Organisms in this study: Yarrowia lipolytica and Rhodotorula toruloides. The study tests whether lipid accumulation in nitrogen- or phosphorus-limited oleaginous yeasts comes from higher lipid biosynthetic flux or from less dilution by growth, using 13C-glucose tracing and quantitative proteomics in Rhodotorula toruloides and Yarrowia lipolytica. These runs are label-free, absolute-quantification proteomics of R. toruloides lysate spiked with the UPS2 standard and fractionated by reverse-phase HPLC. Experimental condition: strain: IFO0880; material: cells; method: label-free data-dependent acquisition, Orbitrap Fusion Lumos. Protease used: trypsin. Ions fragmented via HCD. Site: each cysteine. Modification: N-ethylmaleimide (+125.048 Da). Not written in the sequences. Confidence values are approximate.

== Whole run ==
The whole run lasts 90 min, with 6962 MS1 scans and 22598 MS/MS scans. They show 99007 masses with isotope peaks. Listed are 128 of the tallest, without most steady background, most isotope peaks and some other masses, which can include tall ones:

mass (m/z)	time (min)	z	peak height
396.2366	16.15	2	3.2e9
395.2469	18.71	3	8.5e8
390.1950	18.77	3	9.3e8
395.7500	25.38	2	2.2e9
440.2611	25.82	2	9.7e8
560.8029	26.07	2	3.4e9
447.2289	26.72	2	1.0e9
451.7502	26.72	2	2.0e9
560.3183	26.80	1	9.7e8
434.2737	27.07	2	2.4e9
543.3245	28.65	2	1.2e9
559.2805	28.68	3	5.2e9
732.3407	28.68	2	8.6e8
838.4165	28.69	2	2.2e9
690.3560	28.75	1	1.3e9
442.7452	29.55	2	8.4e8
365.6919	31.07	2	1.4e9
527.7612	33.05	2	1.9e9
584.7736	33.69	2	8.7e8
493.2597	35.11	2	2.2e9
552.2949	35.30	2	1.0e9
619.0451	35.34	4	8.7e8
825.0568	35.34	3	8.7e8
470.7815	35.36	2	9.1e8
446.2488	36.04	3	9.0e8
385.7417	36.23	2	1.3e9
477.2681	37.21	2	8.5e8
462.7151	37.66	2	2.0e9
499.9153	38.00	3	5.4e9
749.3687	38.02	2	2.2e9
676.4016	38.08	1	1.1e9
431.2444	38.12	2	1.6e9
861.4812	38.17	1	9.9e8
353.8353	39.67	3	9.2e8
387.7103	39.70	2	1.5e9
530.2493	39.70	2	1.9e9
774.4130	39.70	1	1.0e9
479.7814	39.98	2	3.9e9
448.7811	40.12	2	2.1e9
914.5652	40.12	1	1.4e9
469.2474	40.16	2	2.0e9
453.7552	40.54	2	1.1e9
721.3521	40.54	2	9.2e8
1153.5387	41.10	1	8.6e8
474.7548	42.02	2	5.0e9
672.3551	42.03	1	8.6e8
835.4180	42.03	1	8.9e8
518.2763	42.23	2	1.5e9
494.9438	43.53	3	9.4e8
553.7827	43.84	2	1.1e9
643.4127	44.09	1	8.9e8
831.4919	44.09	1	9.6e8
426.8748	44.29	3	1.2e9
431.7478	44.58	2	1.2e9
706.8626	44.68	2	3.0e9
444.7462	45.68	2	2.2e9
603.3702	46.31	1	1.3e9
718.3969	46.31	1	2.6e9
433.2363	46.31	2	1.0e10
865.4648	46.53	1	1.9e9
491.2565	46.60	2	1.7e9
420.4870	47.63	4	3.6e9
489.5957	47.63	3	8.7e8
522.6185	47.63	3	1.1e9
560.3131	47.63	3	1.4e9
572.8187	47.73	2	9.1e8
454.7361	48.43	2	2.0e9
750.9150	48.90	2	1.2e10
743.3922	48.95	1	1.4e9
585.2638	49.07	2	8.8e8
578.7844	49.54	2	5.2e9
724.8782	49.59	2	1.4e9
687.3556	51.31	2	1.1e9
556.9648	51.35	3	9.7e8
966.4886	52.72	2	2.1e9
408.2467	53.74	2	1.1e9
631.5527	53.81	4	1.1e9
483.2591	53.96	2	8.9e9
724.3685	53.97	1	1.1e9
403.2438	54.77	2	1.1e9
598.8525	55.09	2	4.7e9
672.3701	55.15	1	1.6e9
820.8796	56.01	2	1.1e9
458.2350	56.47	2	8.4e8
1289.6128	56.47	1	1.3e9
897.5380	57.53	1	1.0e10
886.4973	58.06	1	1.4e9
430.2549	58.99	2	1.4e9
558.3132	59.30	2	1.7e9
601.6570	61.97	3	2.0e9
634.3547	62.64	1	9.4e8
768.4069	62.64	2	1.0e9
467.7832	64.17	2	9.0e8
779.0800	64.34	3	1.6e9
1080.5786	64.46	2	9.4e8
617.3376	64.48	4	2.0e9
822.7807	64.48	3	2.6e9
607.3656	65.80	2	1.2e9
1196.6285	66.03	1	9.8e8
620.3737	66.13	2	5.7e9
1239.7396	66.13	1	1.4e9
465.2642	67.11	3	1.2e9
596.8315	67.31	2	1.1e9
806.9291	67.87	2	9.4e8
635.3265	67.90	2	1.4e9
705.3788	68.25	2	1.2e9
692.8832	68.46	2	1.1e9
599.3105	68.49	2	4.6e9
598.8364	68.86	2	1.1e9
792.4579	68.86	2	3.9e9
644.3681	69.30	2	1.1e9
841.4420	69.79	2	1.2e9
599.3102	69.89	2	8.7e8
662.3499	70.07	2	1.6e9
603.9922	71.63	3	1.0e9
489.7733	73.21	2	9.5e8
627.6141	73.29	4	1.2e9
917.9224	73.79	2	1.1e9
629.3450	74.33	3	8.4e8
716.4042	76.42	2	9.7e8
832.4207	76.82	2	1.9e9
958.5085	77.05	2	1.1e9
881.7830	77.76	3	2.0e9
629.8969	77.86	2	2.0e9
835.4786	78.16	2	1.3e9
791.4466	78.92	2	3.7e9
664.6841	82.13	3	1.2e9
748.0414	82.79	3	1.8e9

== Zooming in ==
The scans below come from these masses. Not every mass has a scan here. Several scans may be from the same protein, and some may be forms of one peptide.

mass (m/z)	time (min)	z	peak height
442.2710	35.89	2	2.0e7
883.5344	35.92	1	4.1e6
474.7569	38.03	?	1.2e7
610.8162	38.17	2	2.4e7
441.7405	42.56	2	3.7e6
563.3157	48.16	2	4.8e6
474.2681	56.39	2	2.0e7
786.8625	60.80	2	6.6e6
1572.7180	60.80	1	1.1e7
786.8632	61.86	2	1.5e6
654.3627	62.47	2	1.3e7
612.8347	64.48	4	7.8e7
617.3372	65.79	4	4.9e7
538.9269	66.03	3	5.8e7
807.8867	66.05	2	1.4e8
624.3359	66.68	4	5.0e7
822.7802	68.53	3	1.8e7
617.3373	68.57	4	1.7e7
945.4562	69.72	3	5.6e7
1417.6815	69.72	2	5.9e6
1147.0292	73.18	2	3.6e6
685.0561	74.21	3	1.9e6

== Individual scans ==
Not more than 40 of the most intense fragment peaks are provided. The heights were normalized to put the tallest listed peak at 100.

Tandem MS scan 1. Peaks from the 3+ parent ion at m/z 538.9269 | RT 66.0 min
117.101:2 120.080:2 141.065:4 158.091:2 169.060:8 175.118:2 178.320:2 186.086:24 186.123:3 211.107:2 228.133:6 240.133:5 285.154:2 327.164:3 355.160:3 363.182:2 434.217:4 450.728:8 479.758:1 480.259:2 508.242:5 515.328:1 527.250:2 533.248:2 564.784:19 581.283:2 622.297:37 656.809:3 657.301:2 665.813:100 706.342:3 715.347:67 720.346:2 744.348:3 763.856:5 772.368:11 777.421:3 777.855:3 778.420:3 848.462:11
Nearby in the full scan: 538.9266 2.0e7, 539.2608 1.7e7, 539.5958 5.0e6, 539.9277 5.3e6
Annotation: 175.12 -> y_1, 363.18 -> y_3, 434.22 -> y_4, 581.28 -> y_5, 744.35 -> y_6, 450.73 -> y_7^2, 508.24 -> y_8^2, 564.78 -> y_9^2, 622.30 -> y_10^2, 665.81 -> y_11^2, 715.35 -> y_12^2, 772.37 -> y_13^2, 186.09 -> b_2, 285.15 -> b_3, 656.81 -> y_11-H2O^2, 657.30 -> y_11-NH3^2, 706.34 -> y_12-H2O^2, 763.86 -> y_13-NH3^2, 169.06 -> b_2-NH3, 355.16 -> b_4-NH3, 158.09 -> a_2, 533.25 -> parent-NH3^3, 120.08 -> imm. F
Assignment: ANVSDLDRYFAMGR (0.99)

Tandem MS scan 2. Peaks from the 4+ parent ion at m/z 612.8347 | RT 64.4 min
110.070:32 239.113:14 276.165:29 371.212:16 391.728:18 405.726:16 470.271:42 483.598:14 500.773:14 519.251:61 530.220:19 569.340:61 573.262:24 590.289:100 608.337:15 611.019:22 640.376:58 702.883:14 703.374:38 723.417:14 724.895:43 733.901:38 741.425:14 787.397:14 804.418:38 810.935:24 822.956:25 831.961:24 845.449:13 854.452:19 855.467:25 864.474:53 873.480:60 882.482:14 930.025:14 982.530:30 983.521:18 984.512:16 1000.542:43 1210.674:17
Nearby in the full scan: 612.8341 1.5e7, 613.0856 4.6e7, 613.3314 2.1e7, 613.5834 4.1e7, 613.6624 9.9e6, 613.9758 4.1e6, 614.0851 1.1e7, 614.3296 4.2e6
Annotation: 276.17 -> y_2, 519.25 -> y_4, 590.29 -> y_5, 703.37 -> y_6, 804.42 -> y_7, 1000.54 -> y_9, 500.77 -> y_9^2, 810.94 -> y_15^2, 854.45 -> y_16^2, 470.27 -> b_4, 569.34 -> b_5, 640.38 -> b_6, 741.43 -> b_7, 371.21 -> b_7^2, 984.51 -> b_10, 1210.67 -> b_12, 724.90 -> b_14^2, 483.60 -> b_14^3, 822.96 -> b_16^2, 873.48 -> b_17^2, 930.03 -> b_18^2, 573.26 -> y_5-NH3, 787.40 -> y_7-NH3, 982.53 -> y_9-H2O, 983.52 -> y_9-NH3, 845.45 -> y_16-H2O^2, 723.42 -> b_7-H2O, 405.73 -> b_8-H2O^2, 864.47 -> b_17-H2O^2, 608.34 -> parent-H2O^4, 239.11 -> internal HT, 110.07 -> imm. H
Assignment: DRVVVATSS[-18.0106]SLLHTPVTLANETR (0.30); else DRVVVATSSS[-18.0106]LLHTPVTLANETR (0.30); else DRVVVATS[-18.0106]SSLLHTPVTLANETR (0.15); else DRVVVATSSSLLHT[-18.0106]PVTLANETR (0.10)
The peaks do not settle the modification site.

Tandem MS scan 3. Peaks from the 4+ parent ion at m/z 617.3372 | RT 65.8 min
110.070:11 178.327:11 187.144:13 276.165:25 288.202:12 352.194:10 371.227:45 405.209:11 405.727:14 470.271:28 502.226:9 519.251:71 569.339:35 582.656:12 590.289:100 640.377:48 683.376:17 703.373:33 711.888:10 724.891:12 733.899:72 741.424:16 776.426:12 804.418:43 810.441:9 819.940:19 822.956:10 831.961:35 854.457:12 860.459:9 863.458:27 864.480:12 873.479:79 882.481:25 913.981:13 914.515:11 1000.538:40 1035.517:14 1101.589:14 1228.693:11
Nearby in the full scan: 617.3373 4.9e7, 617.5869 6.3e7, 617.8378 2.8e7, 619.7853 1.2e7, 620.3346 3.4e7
Annotation: 276.17 -> y_2, 405.21 -> y_3, 519.25 -> y_4, 590.29 -> y_5, 703.37 -> y_6, 804.42 -> y_7, 1000.54 -> y_9, 1101.59 -> y_10, 776.43 -> y_14^2, 819.94 -> y_15^2, 863.46 -> y_16^2, 913.98 -> y_17^2, 470.27 -> b_4, 569.34 -> b_5, 640.38 -> b_6, 741.42 -> b_7, 1228.69 -> b_12, 683.38 -> b_13^2, 733.90 -> b_14^2, 831.96 -> b_16^2, 882.48 -> b_17^2, 502.23 -> y_4-NH3, 854.46 -> y_16-H2O^2, 810.44 -> b_8-H2O, 405.73 -> b_8-H2O^2, 724.89 -> b_14-H2O^2, 822.96 -> b_16-H2O^2, 873.48 -> b_17-H2O^2, 352.19 -> internal LHT, 371.23 -> internal VVAT, 110.07 -> imm. H
Assignment: DRVVVATSSSLLHTPVTLANETR (0.99)

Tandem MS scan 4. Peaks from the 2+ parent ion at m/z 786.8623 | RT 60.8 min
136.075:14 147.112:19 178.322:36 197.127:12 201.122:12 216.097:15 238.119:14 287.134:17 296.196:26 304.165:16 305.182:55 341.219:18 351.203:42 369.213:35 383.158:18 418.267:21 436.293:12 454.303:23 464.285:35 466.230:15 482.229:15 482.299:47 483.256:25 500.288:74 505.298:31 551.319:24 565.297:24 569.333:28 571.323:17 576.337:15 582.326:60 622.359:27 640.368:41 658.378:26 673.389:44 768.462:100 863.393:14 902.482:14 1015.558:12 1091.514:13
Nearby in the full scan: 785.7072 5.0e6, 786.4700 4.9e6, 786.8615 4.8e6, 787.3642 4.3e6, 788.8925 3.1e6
Annotation: 147.11 -> y_1, 863.39 -> y_7, 1091.51 -> y_9, 383.16 -> b_4, 482.23 -> b_5
Assignment: [-17.0265]-QVGDVDLEAQEMQK (0.90)

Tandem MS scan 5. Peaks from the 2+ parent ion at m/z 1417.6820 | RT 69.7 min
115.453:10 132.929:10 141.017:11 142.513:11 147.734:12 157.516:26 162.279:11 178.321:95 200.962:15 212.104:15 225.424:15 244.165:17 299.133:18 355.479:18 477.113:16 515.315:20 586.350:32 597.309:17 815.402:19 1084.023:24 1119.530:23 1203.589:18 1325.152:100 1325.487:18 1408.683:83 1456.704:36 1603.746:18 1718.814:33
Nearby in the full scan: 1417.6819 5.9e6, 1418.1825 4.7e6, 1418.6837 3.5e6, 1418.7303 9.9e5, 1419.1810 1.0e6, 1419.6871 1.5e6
Annotation: 244.17 -> y_2, 515.32 -> y_5, 586.35 -> y_6, 1456.70 -> y_15, 1603.75 -> y_16, 1718.81 -> y_17, 1084.02 -> y_21^2, 1119.53 -> y_22^2, 1325.15 -> y_26^2, 597.31 -> b_6, 815.40 -> b_8, 1408.68 -> parent-H2O^2, 212.10 -> internal NP, 299.13 -> internal PNS
Assignment: ANPNSIAFSTLDFSSSSQHAADAGLTPK (0.90)

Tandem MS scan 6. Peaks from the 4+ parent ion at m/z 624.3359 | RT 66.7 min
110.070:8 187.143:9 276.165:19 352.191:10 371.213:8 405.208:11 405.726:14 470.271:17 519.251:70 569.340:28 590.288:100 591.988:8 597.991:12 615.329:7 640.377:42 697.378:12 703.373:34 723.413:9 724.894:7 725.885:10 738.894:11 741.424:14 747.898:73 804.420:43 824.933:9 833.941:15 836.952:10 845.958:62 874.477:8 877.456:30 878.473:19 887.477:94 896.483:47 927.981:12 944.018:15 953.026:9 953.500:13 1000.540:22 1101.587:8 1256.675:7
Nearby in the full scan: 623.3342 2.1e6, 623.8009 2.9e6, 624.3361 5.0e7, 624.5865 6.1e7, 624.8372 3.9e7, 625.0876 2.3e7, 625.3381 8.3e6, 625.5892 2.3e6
Annotation: 276.17 -> y_2, 405.21 -> y_3, 519.25 -> y_4, 590.29 -> y_5, 703.37 -> y_6, 352.19 -> y_6^2, 804.42 -> y_7, 1000.54 -> y_9, 1101.59 -> y_10, 833.94 -> y_15^2, 877.46 -> y_16^2, 927.98 -> y_17^2, 470.27 -> b_4, 569.34 -> b_5, 640.38 -> b_6, 741.42 -> b_7, 371.21 -> b_7^2, 1256.68 -> b_12, 697.38 -> b_13^2, 747.90 -> b_14^2, 845.96 -> b_16^2, 896.48 -> b_17^2, 597.99 -> b_17^3, 953.03 -> b_18^2, 824.93 -> y_15-H2O^2, 723.41 -> b_7-H2O, 405.73 -> b_8-H2O^2, 738.89 -> b_14-H2O^2, 836.95 -> b_16-H2O^2, 887.48 -> b_17-H2O^2, 944.02 -> b_18-H2O^2, 110.07 -> imm. H
Assignment: DRVVVATSSS[+27.9949]LLHTPVTLANETR (0.40); else DRVVVATSS[+27.9949]SLLHTPVTLANETR (0.40)
The peaks do not settle the modification site.

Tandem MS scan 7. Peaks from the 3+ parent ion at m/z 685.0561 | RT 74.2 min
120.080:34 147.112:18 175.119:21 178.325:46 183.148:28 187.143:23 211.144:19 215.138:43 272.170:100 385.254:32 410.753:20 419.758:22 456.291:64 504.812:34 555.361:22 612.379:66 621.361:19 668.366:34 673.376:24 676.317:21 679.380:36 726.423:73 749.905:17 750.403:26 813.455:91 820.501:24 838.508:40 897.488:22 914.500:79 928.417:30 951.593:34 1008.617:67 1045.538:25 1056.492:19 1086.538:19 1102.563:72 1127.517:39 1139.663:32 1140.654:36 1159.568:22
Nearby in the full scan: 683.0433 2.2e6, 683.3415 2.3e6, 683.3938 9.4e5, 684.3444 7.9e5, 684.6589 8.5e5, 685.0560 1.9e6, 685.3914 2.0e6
Annotation: 175.12 -> y_1, 272.17 -> y_2, 385.25 -> y_3, 456.29 -> y_4, 555.36 -> y_5, 612.38 -> y_6, 726.42 -> y_7, 813.46 -> y_8, 914.50 -> y_9, 1045.54 -> y_10, 1102.56 -> y_11, 838.51 -> b_8, 419.76 -> b_8^2, 951.59 -> b_9, 1008.62 -> b_10, 504.81 -> b_10^2, 1139.66 -> b_11, 749.91 -> b_15^2, 750.40 -> y_15-NH3^2, 820.50 -> b_8-H2O, 410.75 -> b_8-H2O^2, 679.38 -> parent-NH3^3, 183.15 -> internal LP-CO, 187.14 -> internal LT-CO, 211.14 -> internal LP, 215.14 -> internal LT
Assignment: LGRLPLTSLGMTSNGVALPR (0.99)

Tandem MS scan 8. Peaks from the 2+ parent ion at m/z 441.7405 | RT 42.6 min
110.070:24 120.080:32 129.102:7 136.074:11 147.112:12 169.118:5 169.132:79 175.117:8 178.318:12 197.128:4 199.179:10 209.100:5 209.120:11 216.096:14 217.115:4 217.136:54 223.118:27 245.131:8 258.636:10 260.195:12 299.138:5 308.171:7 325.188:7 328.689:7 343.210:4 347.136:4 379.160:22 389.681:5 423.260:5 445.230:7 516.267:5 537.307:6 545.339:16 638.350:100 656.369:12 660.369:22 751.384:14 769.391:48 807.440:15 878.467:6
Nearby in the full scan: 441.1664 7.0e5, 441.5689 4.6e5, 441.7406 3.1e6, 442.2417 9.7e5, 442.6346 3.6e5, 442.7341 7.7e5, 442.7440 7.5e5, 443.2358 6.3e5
Annotation: 147.11 -> y_1, 260.20 -> y_2, 423.26 -> y_3, 537.31 -> y_4, 638.35 -> y_5, 769.39 -> y_6, 245.13 -> b_2, 129.10 -> y_1-H2O, 751.38 -> y_6-H2O, 217.14 -> a_2, 216.10 -> internal TN, 347.14 -> internal MTN, 379.16 -> internal TNY, 136.07 -> imm. Y
Assignment: LMTNYLK (0.99)

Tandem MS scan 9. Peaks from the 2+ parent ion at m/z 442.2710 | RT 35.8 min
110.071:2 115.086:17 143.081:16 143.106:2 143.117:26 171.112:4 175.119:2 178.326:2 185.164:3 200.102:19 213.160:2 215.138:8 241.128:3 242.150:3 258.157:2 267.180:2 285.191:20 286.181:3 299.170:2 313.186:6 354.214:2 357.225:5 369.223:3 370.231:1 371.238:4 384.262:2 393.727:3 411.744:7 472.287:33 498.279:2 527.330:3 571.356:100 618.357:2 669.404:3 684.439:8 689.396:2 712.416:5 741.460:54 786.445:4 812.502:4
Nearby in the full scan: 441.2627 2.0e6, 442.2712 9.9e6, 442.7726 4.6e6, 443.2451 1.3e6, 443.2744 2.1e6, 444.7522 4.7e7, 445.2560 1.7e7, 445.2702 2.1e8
Annotation: 215.14 -> y_2, 371.24 -> y_3, 472.29 -> y_4, 571.36 -> y_5, 286.18 -> y_5^2, 684.44 -> y_6, 741.46 -> y_7, 812.50 -> y_8, 143.08 -> b_2, 200.10 -> b_3, 313.19 -> b_4, 669.40 -> b_7, 354.21 -> y_3-NH3, 115.09 -> a_2, 285.19 -> a_4, 143.12 -> internal GI-CO, 171.11 -> internal GI, 185.16 -> internal IV-CO, 213.16 -> internal IV, 242.15 -> internal AGI, 258.16 -> internal TR, 357.23 -> internal VTR
Assignment: AAGIVTRPV (0.99)

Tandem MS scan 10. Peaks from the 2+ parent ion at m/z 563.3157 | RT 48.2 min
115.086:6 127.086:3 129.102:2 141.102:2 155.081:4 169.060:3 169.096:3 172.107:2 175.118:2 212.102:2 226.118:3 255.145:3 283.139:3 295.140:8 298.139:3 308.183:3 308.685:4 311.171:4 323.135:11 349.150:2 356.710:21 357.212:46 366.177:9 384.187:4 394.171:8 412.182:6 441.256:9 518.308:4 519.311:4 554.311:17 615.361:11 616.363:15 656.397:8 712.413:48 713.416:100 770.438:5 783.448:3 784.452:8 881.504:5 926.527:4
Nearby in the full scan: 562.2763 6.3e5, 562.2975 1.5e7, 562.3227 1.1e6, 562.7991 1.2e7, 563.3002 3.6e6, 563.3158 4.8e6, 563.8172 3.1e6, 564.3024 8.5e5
Annotation: 656.40 -> y_6, 770.44 -> y_7, 926.53 -> y_9, 129.10 -> y_1-H2O, 172.11 -> a_2, 554.31 -> parent-H2O^2
Assignment: QAGVNPAELVK (0.65)

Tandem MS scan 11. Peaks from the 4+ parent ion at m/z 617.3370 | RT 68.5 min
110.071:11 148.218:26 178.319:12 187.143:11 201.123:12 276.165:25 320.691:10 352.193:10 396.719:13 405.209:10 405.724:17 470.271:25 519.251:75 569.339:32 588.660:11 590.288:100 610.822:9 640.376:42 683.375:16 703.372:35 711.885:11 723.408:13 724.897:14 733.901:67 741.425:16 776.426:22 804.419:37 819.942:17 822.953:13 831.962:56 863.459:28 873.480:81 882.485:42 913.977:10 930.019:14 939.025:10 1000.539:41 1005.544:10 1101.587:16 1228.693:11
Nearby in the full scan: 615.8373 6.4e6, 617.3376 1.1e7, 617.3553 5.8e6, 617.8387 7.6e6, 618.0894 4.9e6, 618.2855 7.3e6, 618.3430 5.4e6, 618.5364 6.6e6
Same precursor as scan 3, but 3 min later. The peaks in common include that scan's y_6, y_7, y_9, y_10, y_14^2, y_15^2, y_16^2 and y_17^2.
Annotation: 276.17 -> y_2, 405.21 -> y_3, 519.25 -> y_4, 590.29 -> y_5, 703.37 -> y_6, 352.19 -> y_6^2, 804.42 -> y_7, 1000.54 -> y_9, 1101.59 -> y_10, 776.43 -> y_14^2, 819.94 -> y_15^2, 863.46 -> y_16^2, 913.98 -> y_17^2, 470.27 -> b_4, 569.34 -> b_5, 640.38 -> b_6, 320.69 -> b_6^2, 741.43 -> b_7, 1228.69 -> b_12, 683.38 -> b_13^2, 733.90 -> b_14^2, 831.96 -> b_16^2, 882.49 -> b_17^2, 588.66 -> b_17^3, 939.03 -> b_18^2, 610.82 -> y_11-H2O^2, 723.41 -> b_7-H2O, 405.72 -> b_8-H2O^2, 724.90 -> b_14-H2O^2, 822.95 -> b_16-H2O^2, 873.48 -> b_17-H2O^2, 930.02 -> b_18-H2O^2, 201.12 -> internal SL, 110.07 -> imm. H
Assignment: DRVVVATSSSLLHTPVTLANETR (0.99)

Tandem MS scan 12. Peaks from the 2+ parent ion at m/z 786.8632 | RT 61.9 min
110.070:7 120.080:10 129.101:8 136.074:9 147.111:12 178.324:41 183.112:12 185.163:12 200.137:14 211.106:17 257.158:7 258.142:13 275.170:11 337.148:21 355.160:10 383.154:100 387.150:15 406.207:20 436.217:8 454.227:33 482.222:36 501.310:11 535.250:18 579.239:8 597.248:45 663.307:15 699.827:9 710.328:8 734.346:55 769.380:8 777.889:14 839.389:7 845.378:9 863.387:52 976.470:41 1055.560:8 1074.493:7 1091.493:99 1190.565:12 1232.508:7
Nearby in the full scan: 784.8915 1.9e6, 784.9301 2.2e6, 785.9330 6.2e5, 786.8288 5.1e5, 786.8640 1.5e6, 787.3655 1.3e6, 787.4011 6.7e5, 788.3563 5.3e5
The same precursor as scan 4. The peaks in common include scan 4's b_4, b_5, y_1, y_7 and y_9.
Annotation: 147.11 -> y_1, 275.17 -> y_2, 406.21 -> y_3, 535.25 -> y_4, 663.31 -> y_5, 734.35 -> y_6, 863.39 -> y_7, 976.47 -> y_8, 1091.49 -> y_9, 1190.57 -> y_10, 211.11 -> b_2, 383.15 -> b_4, 482.22 -> b_5, 597.25 -> b_6, 710.33 -> b_7, 129.10 -> y_1-H2O, 257.16 -> y_2-H2O, 258.14 -> y_2-NH3, 845.38 -> y_7-H2O, 579.24 -> b_6-H2O, 183.11 -> a_2, 355.16 -> a_4, 454.23 -> a_5, 387.15 -> internal GDVD
Assignment: [-17.0265]-QVGDVDLEAQEMQK (0.99)

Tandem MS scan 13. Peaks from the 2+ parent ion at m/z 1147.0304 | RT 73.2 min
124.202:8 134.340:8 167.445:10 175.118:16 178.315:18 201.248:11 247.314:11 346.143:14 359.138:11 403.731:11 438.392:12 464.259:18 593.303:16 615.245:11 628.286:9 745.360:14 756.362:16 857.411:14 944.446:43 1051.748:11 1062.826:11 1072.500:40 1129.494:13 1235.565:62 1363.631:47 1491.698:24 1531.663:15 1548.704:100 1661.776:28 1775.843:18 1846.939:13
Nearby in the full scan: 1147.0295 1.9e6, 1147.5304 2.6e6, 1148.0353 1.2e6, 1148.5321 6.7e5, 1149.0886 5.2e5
Annotation: 175.12 -> y_1, 464.26 -> y_4, 593.30 -> y_5, 756.36 -> y_6, 857.41 -> y_7, 944.45 -> y_8, 1072.50 -> y_9, 1235.57 -> y_10, 1363.63 -> y_11, 1491.70 -> y_12, 1548.70 -> y_13, 1661.78 -> y_14, 1775.84 -> y_15, 346.14 -> b_3, 745.36 -> b_7, 1531.66 -> y_13-NH3, 615.25 -> b_6-NH3
Assignment: MDVTANLGQQYQSTYEAFAR (0.99)

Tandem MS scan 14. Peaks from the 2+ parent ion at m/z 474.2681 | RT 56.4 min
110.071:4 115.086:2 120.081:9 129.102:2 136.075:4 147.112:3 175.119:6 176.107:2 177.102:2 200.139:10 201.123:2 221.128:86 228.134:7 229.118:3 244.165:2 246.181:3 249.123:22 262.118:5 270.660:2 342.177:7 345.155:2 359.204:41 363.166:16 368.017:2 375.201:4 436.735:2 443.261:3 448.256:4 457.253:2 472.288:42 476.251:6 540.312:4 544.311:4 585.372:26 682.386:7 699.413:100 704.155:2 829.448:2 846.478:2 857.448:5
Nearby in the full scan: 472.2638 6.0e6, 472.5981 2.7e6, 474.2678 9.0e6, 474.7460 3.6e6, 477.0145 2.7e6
Annotation: 175.12 -> y_1, 359.20 -> y_3, 472.29 -> y_4, 585.37 -> y_5, 699.41 -> y_6, 846.48 -> y_7, 249.12 -> b_2, 363.17 -> b_3, 476.25 -> b_4, 342.18 -> y_3-NH3, 228.13 -> y_4-NH3^2, 682.39 -> y_6-NH3, 829.45 -> y_7-NH3, 345.16 -> b_3-H2O, 221.13 -> a_2, 448.26 -> a_4, 262.12 -> internal FN, 375.20 -> internal FNI, 120.08 -> imm. F
Assignment: TFNIIPSR (0.99)

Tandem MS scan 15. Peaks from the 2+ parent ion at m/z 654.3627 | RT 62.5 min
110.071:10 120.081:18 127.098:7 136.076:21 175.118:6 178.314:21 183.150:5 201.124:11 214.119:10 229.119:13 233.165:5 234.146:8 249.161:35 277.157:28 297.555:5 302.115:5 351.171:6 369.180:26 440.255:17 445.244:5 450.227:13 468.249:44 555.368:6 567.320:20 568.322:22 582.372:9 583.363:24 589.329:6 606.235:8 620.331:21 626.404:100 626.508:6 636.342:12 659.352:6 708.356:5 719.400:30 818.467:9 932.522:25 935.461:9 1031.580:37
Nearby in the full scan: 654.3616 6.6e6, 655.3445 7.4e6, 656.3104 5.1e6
Annotation: 234.15 -> y_2, 450.23 -> y_4, 620.33 -> y_6, 719.40 -> y_7, 818.47 -> y_8, 932.52 -> y_9, 1031.58 -> y_10, 277.16 -> b_2, 589.33 -> b_5, 249.16 -> a_2, 136.08 -> imm. Y
Assignment: YLVNVVGISESK (0.99)

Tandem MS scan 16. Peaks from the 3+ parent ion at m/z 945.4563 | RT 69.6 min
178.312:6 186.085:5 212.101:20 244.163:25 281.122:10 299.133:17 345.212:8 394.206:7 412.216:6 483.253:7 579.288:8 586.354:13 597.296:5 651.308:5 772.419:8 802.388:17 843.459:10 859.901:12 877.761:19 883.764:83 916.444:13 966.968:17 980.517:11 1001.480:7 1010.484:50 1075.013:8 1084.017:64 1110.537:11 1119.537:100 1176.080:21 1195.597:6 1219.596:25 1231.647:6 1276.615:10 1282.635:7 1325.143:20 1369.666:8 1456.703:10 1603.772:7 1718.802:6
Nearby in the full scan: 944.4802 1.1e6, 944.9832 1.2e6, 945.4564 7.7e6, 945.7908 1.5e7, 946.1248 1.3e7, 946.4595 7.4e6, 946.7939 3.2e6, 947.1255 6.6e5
The same neutral mass as scan 5, in a different charge state and at about the same time. Shared peaks include that scan's y_2, y_6, y_15, y_16, y_17, y_21^2, y_22^2 and y_26^2.
Annotation: 244.16 -> y_2, 345.21 -> y_3, 586.35 -> y_6, 772.42 -> y_8, 843.46 -> y_9, 980.52 -> y_10, 1195.60 -> y_12, 1282.64 -> y_13, 1369.67 -> y_14, 1456.70 -> y_15, 1603.77 -> y_16, 802.39 -> y_16^2, 1718.80 -> y_17, 859.90 -> y_17^2, 916.44 -> y_18^2, 966.97 -> y_19^2, 1010.48 -> y_20^2, 1084.02 -> y_21^2, 1119.54 -> y_22^2, 1176.08 -> y_23^2, 1219.60 -> y_24^2, 1276.62 -> y_25^2, 1325.14 -> y_26^2, 883.76 -> y_26^3, 186.09 -> b_2, 597.30 -> b_6, 1001.48 -> y_20-H2O^2, 1075.01 -> y_21-H2O^2, 1110.54 -> y_22-H2O^2, 579.29 -> b_6-H2O, 651.31 -> b_7-NH3, 212.10 -> internal NP, 281.12 -> internal PNS-H2O, 299.13 -> internal PNS, 412.22 -> internal PNSI, 483.25 -> internal PNSIA
Assignment: ANPNSIAFSTLDFSSSSQHAADAGLTPK (0.99)

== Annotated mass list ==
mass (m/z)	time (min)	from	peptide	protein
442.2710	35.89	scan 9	AAGIVTRPV	5-methyltetrahydropteroyltriglutamate--homocysteine S-methyltransferase (A0A2T0A131)
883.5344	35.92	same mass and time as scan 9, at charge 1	AAGIVTRPV	5-methyltetrahydropteroyltriglutamate--homocysteine S-methyltransferase (A0A2T0A131)
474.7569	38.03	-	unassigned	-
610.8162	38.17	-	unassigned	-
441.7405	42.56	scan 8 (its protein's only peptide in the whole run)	LMTNYLK	Actin-like protein ARP6 (A0A0K3CR07) (rests on one peptide)
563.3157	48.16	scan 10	QAGVNPAELVK (uncertain)	Alpha/Beta hydrolase fold (A0A2T0AI23), if the peptide is right
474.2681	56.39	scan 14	TFNIIPSR	5-methyltetrahydropteroyltriglutamate--homocysteine S-methyltransferase (A0A2T0A131)
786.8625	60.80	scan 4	[-17.0265]-QVGDVDLEAQEMQK	5-methyltetrahydropteroyltriglutamate--homocysteine S-methyltransferase (A0A2T0A131)
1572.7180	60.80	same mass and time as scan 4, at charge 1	[-17.0265]-QVGDVDLEAQEMQK	5-methyltetrahydropteroyltriglutamate--homocysteine S-methyltransferase (A0A2T0A131)
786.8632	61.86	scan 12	[-17.0265]-QVGDVDLEAQEMQK	5-methyltetrahydropteroyltriglutamate--homocysteine S-methyltransferase (A0A2T0A131)
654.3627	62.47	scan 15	YLVNVVGISESK	Alpha/Beta hydrolase fold (A0A2T0AI23)
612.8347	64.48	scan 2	DRVVVATSS[-18.0106]SLLHTPVTLANETR (site uncertain)	5-methyltetrahydropteroyltriglutamate--homocysteine S-methyltransferase (A0A2T0A131)
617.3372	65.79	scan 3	DRVVVATSSSLLHTPVTLANETR	5-methyltetrahydropteroyltriglutamate--homocysteine S-methyltransferase (A0A2T0A131)
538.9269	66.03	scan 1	ANVSDLDRYFAMGR	5-methyltetrahydropteroyltriglutamate--homocysteine S-methyltransferase (A0A2T0A131)
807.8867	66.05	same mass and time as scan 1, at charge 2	ANVSDLDRYFAMGR	5-methyltetrahydropteroyltriglutamate--homocysteine S-methyltransferase (A0A2T0A131)
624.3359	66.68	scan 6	DRVVVATSSS[+27.9949]LLHTPVTLANETR (site uncertain)	5-methyltetrahydropteroyltriglutamate--homocysteine S-methyltransferase (A0A2T0A131)
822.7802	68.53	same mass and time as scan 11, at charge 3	DRVVVATSSSLLHTPVTLANETR	5-methyltetrahydropteroyltriglutamate--homocysteine S-methyltransferase (A0A2T0A131)
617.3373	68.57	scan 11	DRVVVATSSSLLHTPVTLANETR	5-methyltetrahydropteroyltriglutamate--homocysteine S-methyltransferase (A0A2T0A131)
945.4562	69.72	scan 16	ANPNSIAFSTLDFSSSSQHAADAGLTPK	Proteophosphoglycan ppg4 (A0A0K3CK08)
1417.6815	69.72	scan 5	ANPNSIAFSTLDFSSSSQHAADAGLTPK	Proteophosphoglycan ppg4 (A0A0K3CK08)
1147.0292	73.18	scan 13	MDVTANLGQQYQSTYEAFAR	5-methyltetrahydropteroyltriglutamate--homocysteine S-methyltransferase (A0A2T0A131)
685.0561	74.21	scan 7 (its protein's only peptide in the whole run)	LGRLPLTSLGMTSNGVALPR	Putative Molybdopterin cofactor (A0A2T0A4J5) (rests on one peptide)

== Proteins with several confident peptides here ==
- Scans 1, 2, 3, 4, 6, 9, 11, 12, 13 and 14: 6 peptides of 5-methyltetrahydropteroyltriglutamate--homocysteine S-methyltransferase (AAT19DRAFT_9825, A0A2T0A131). These scans cover residues 75-82, 86-99, 102-115, 150-158, 218-237 and 325-347 of its 767 residues.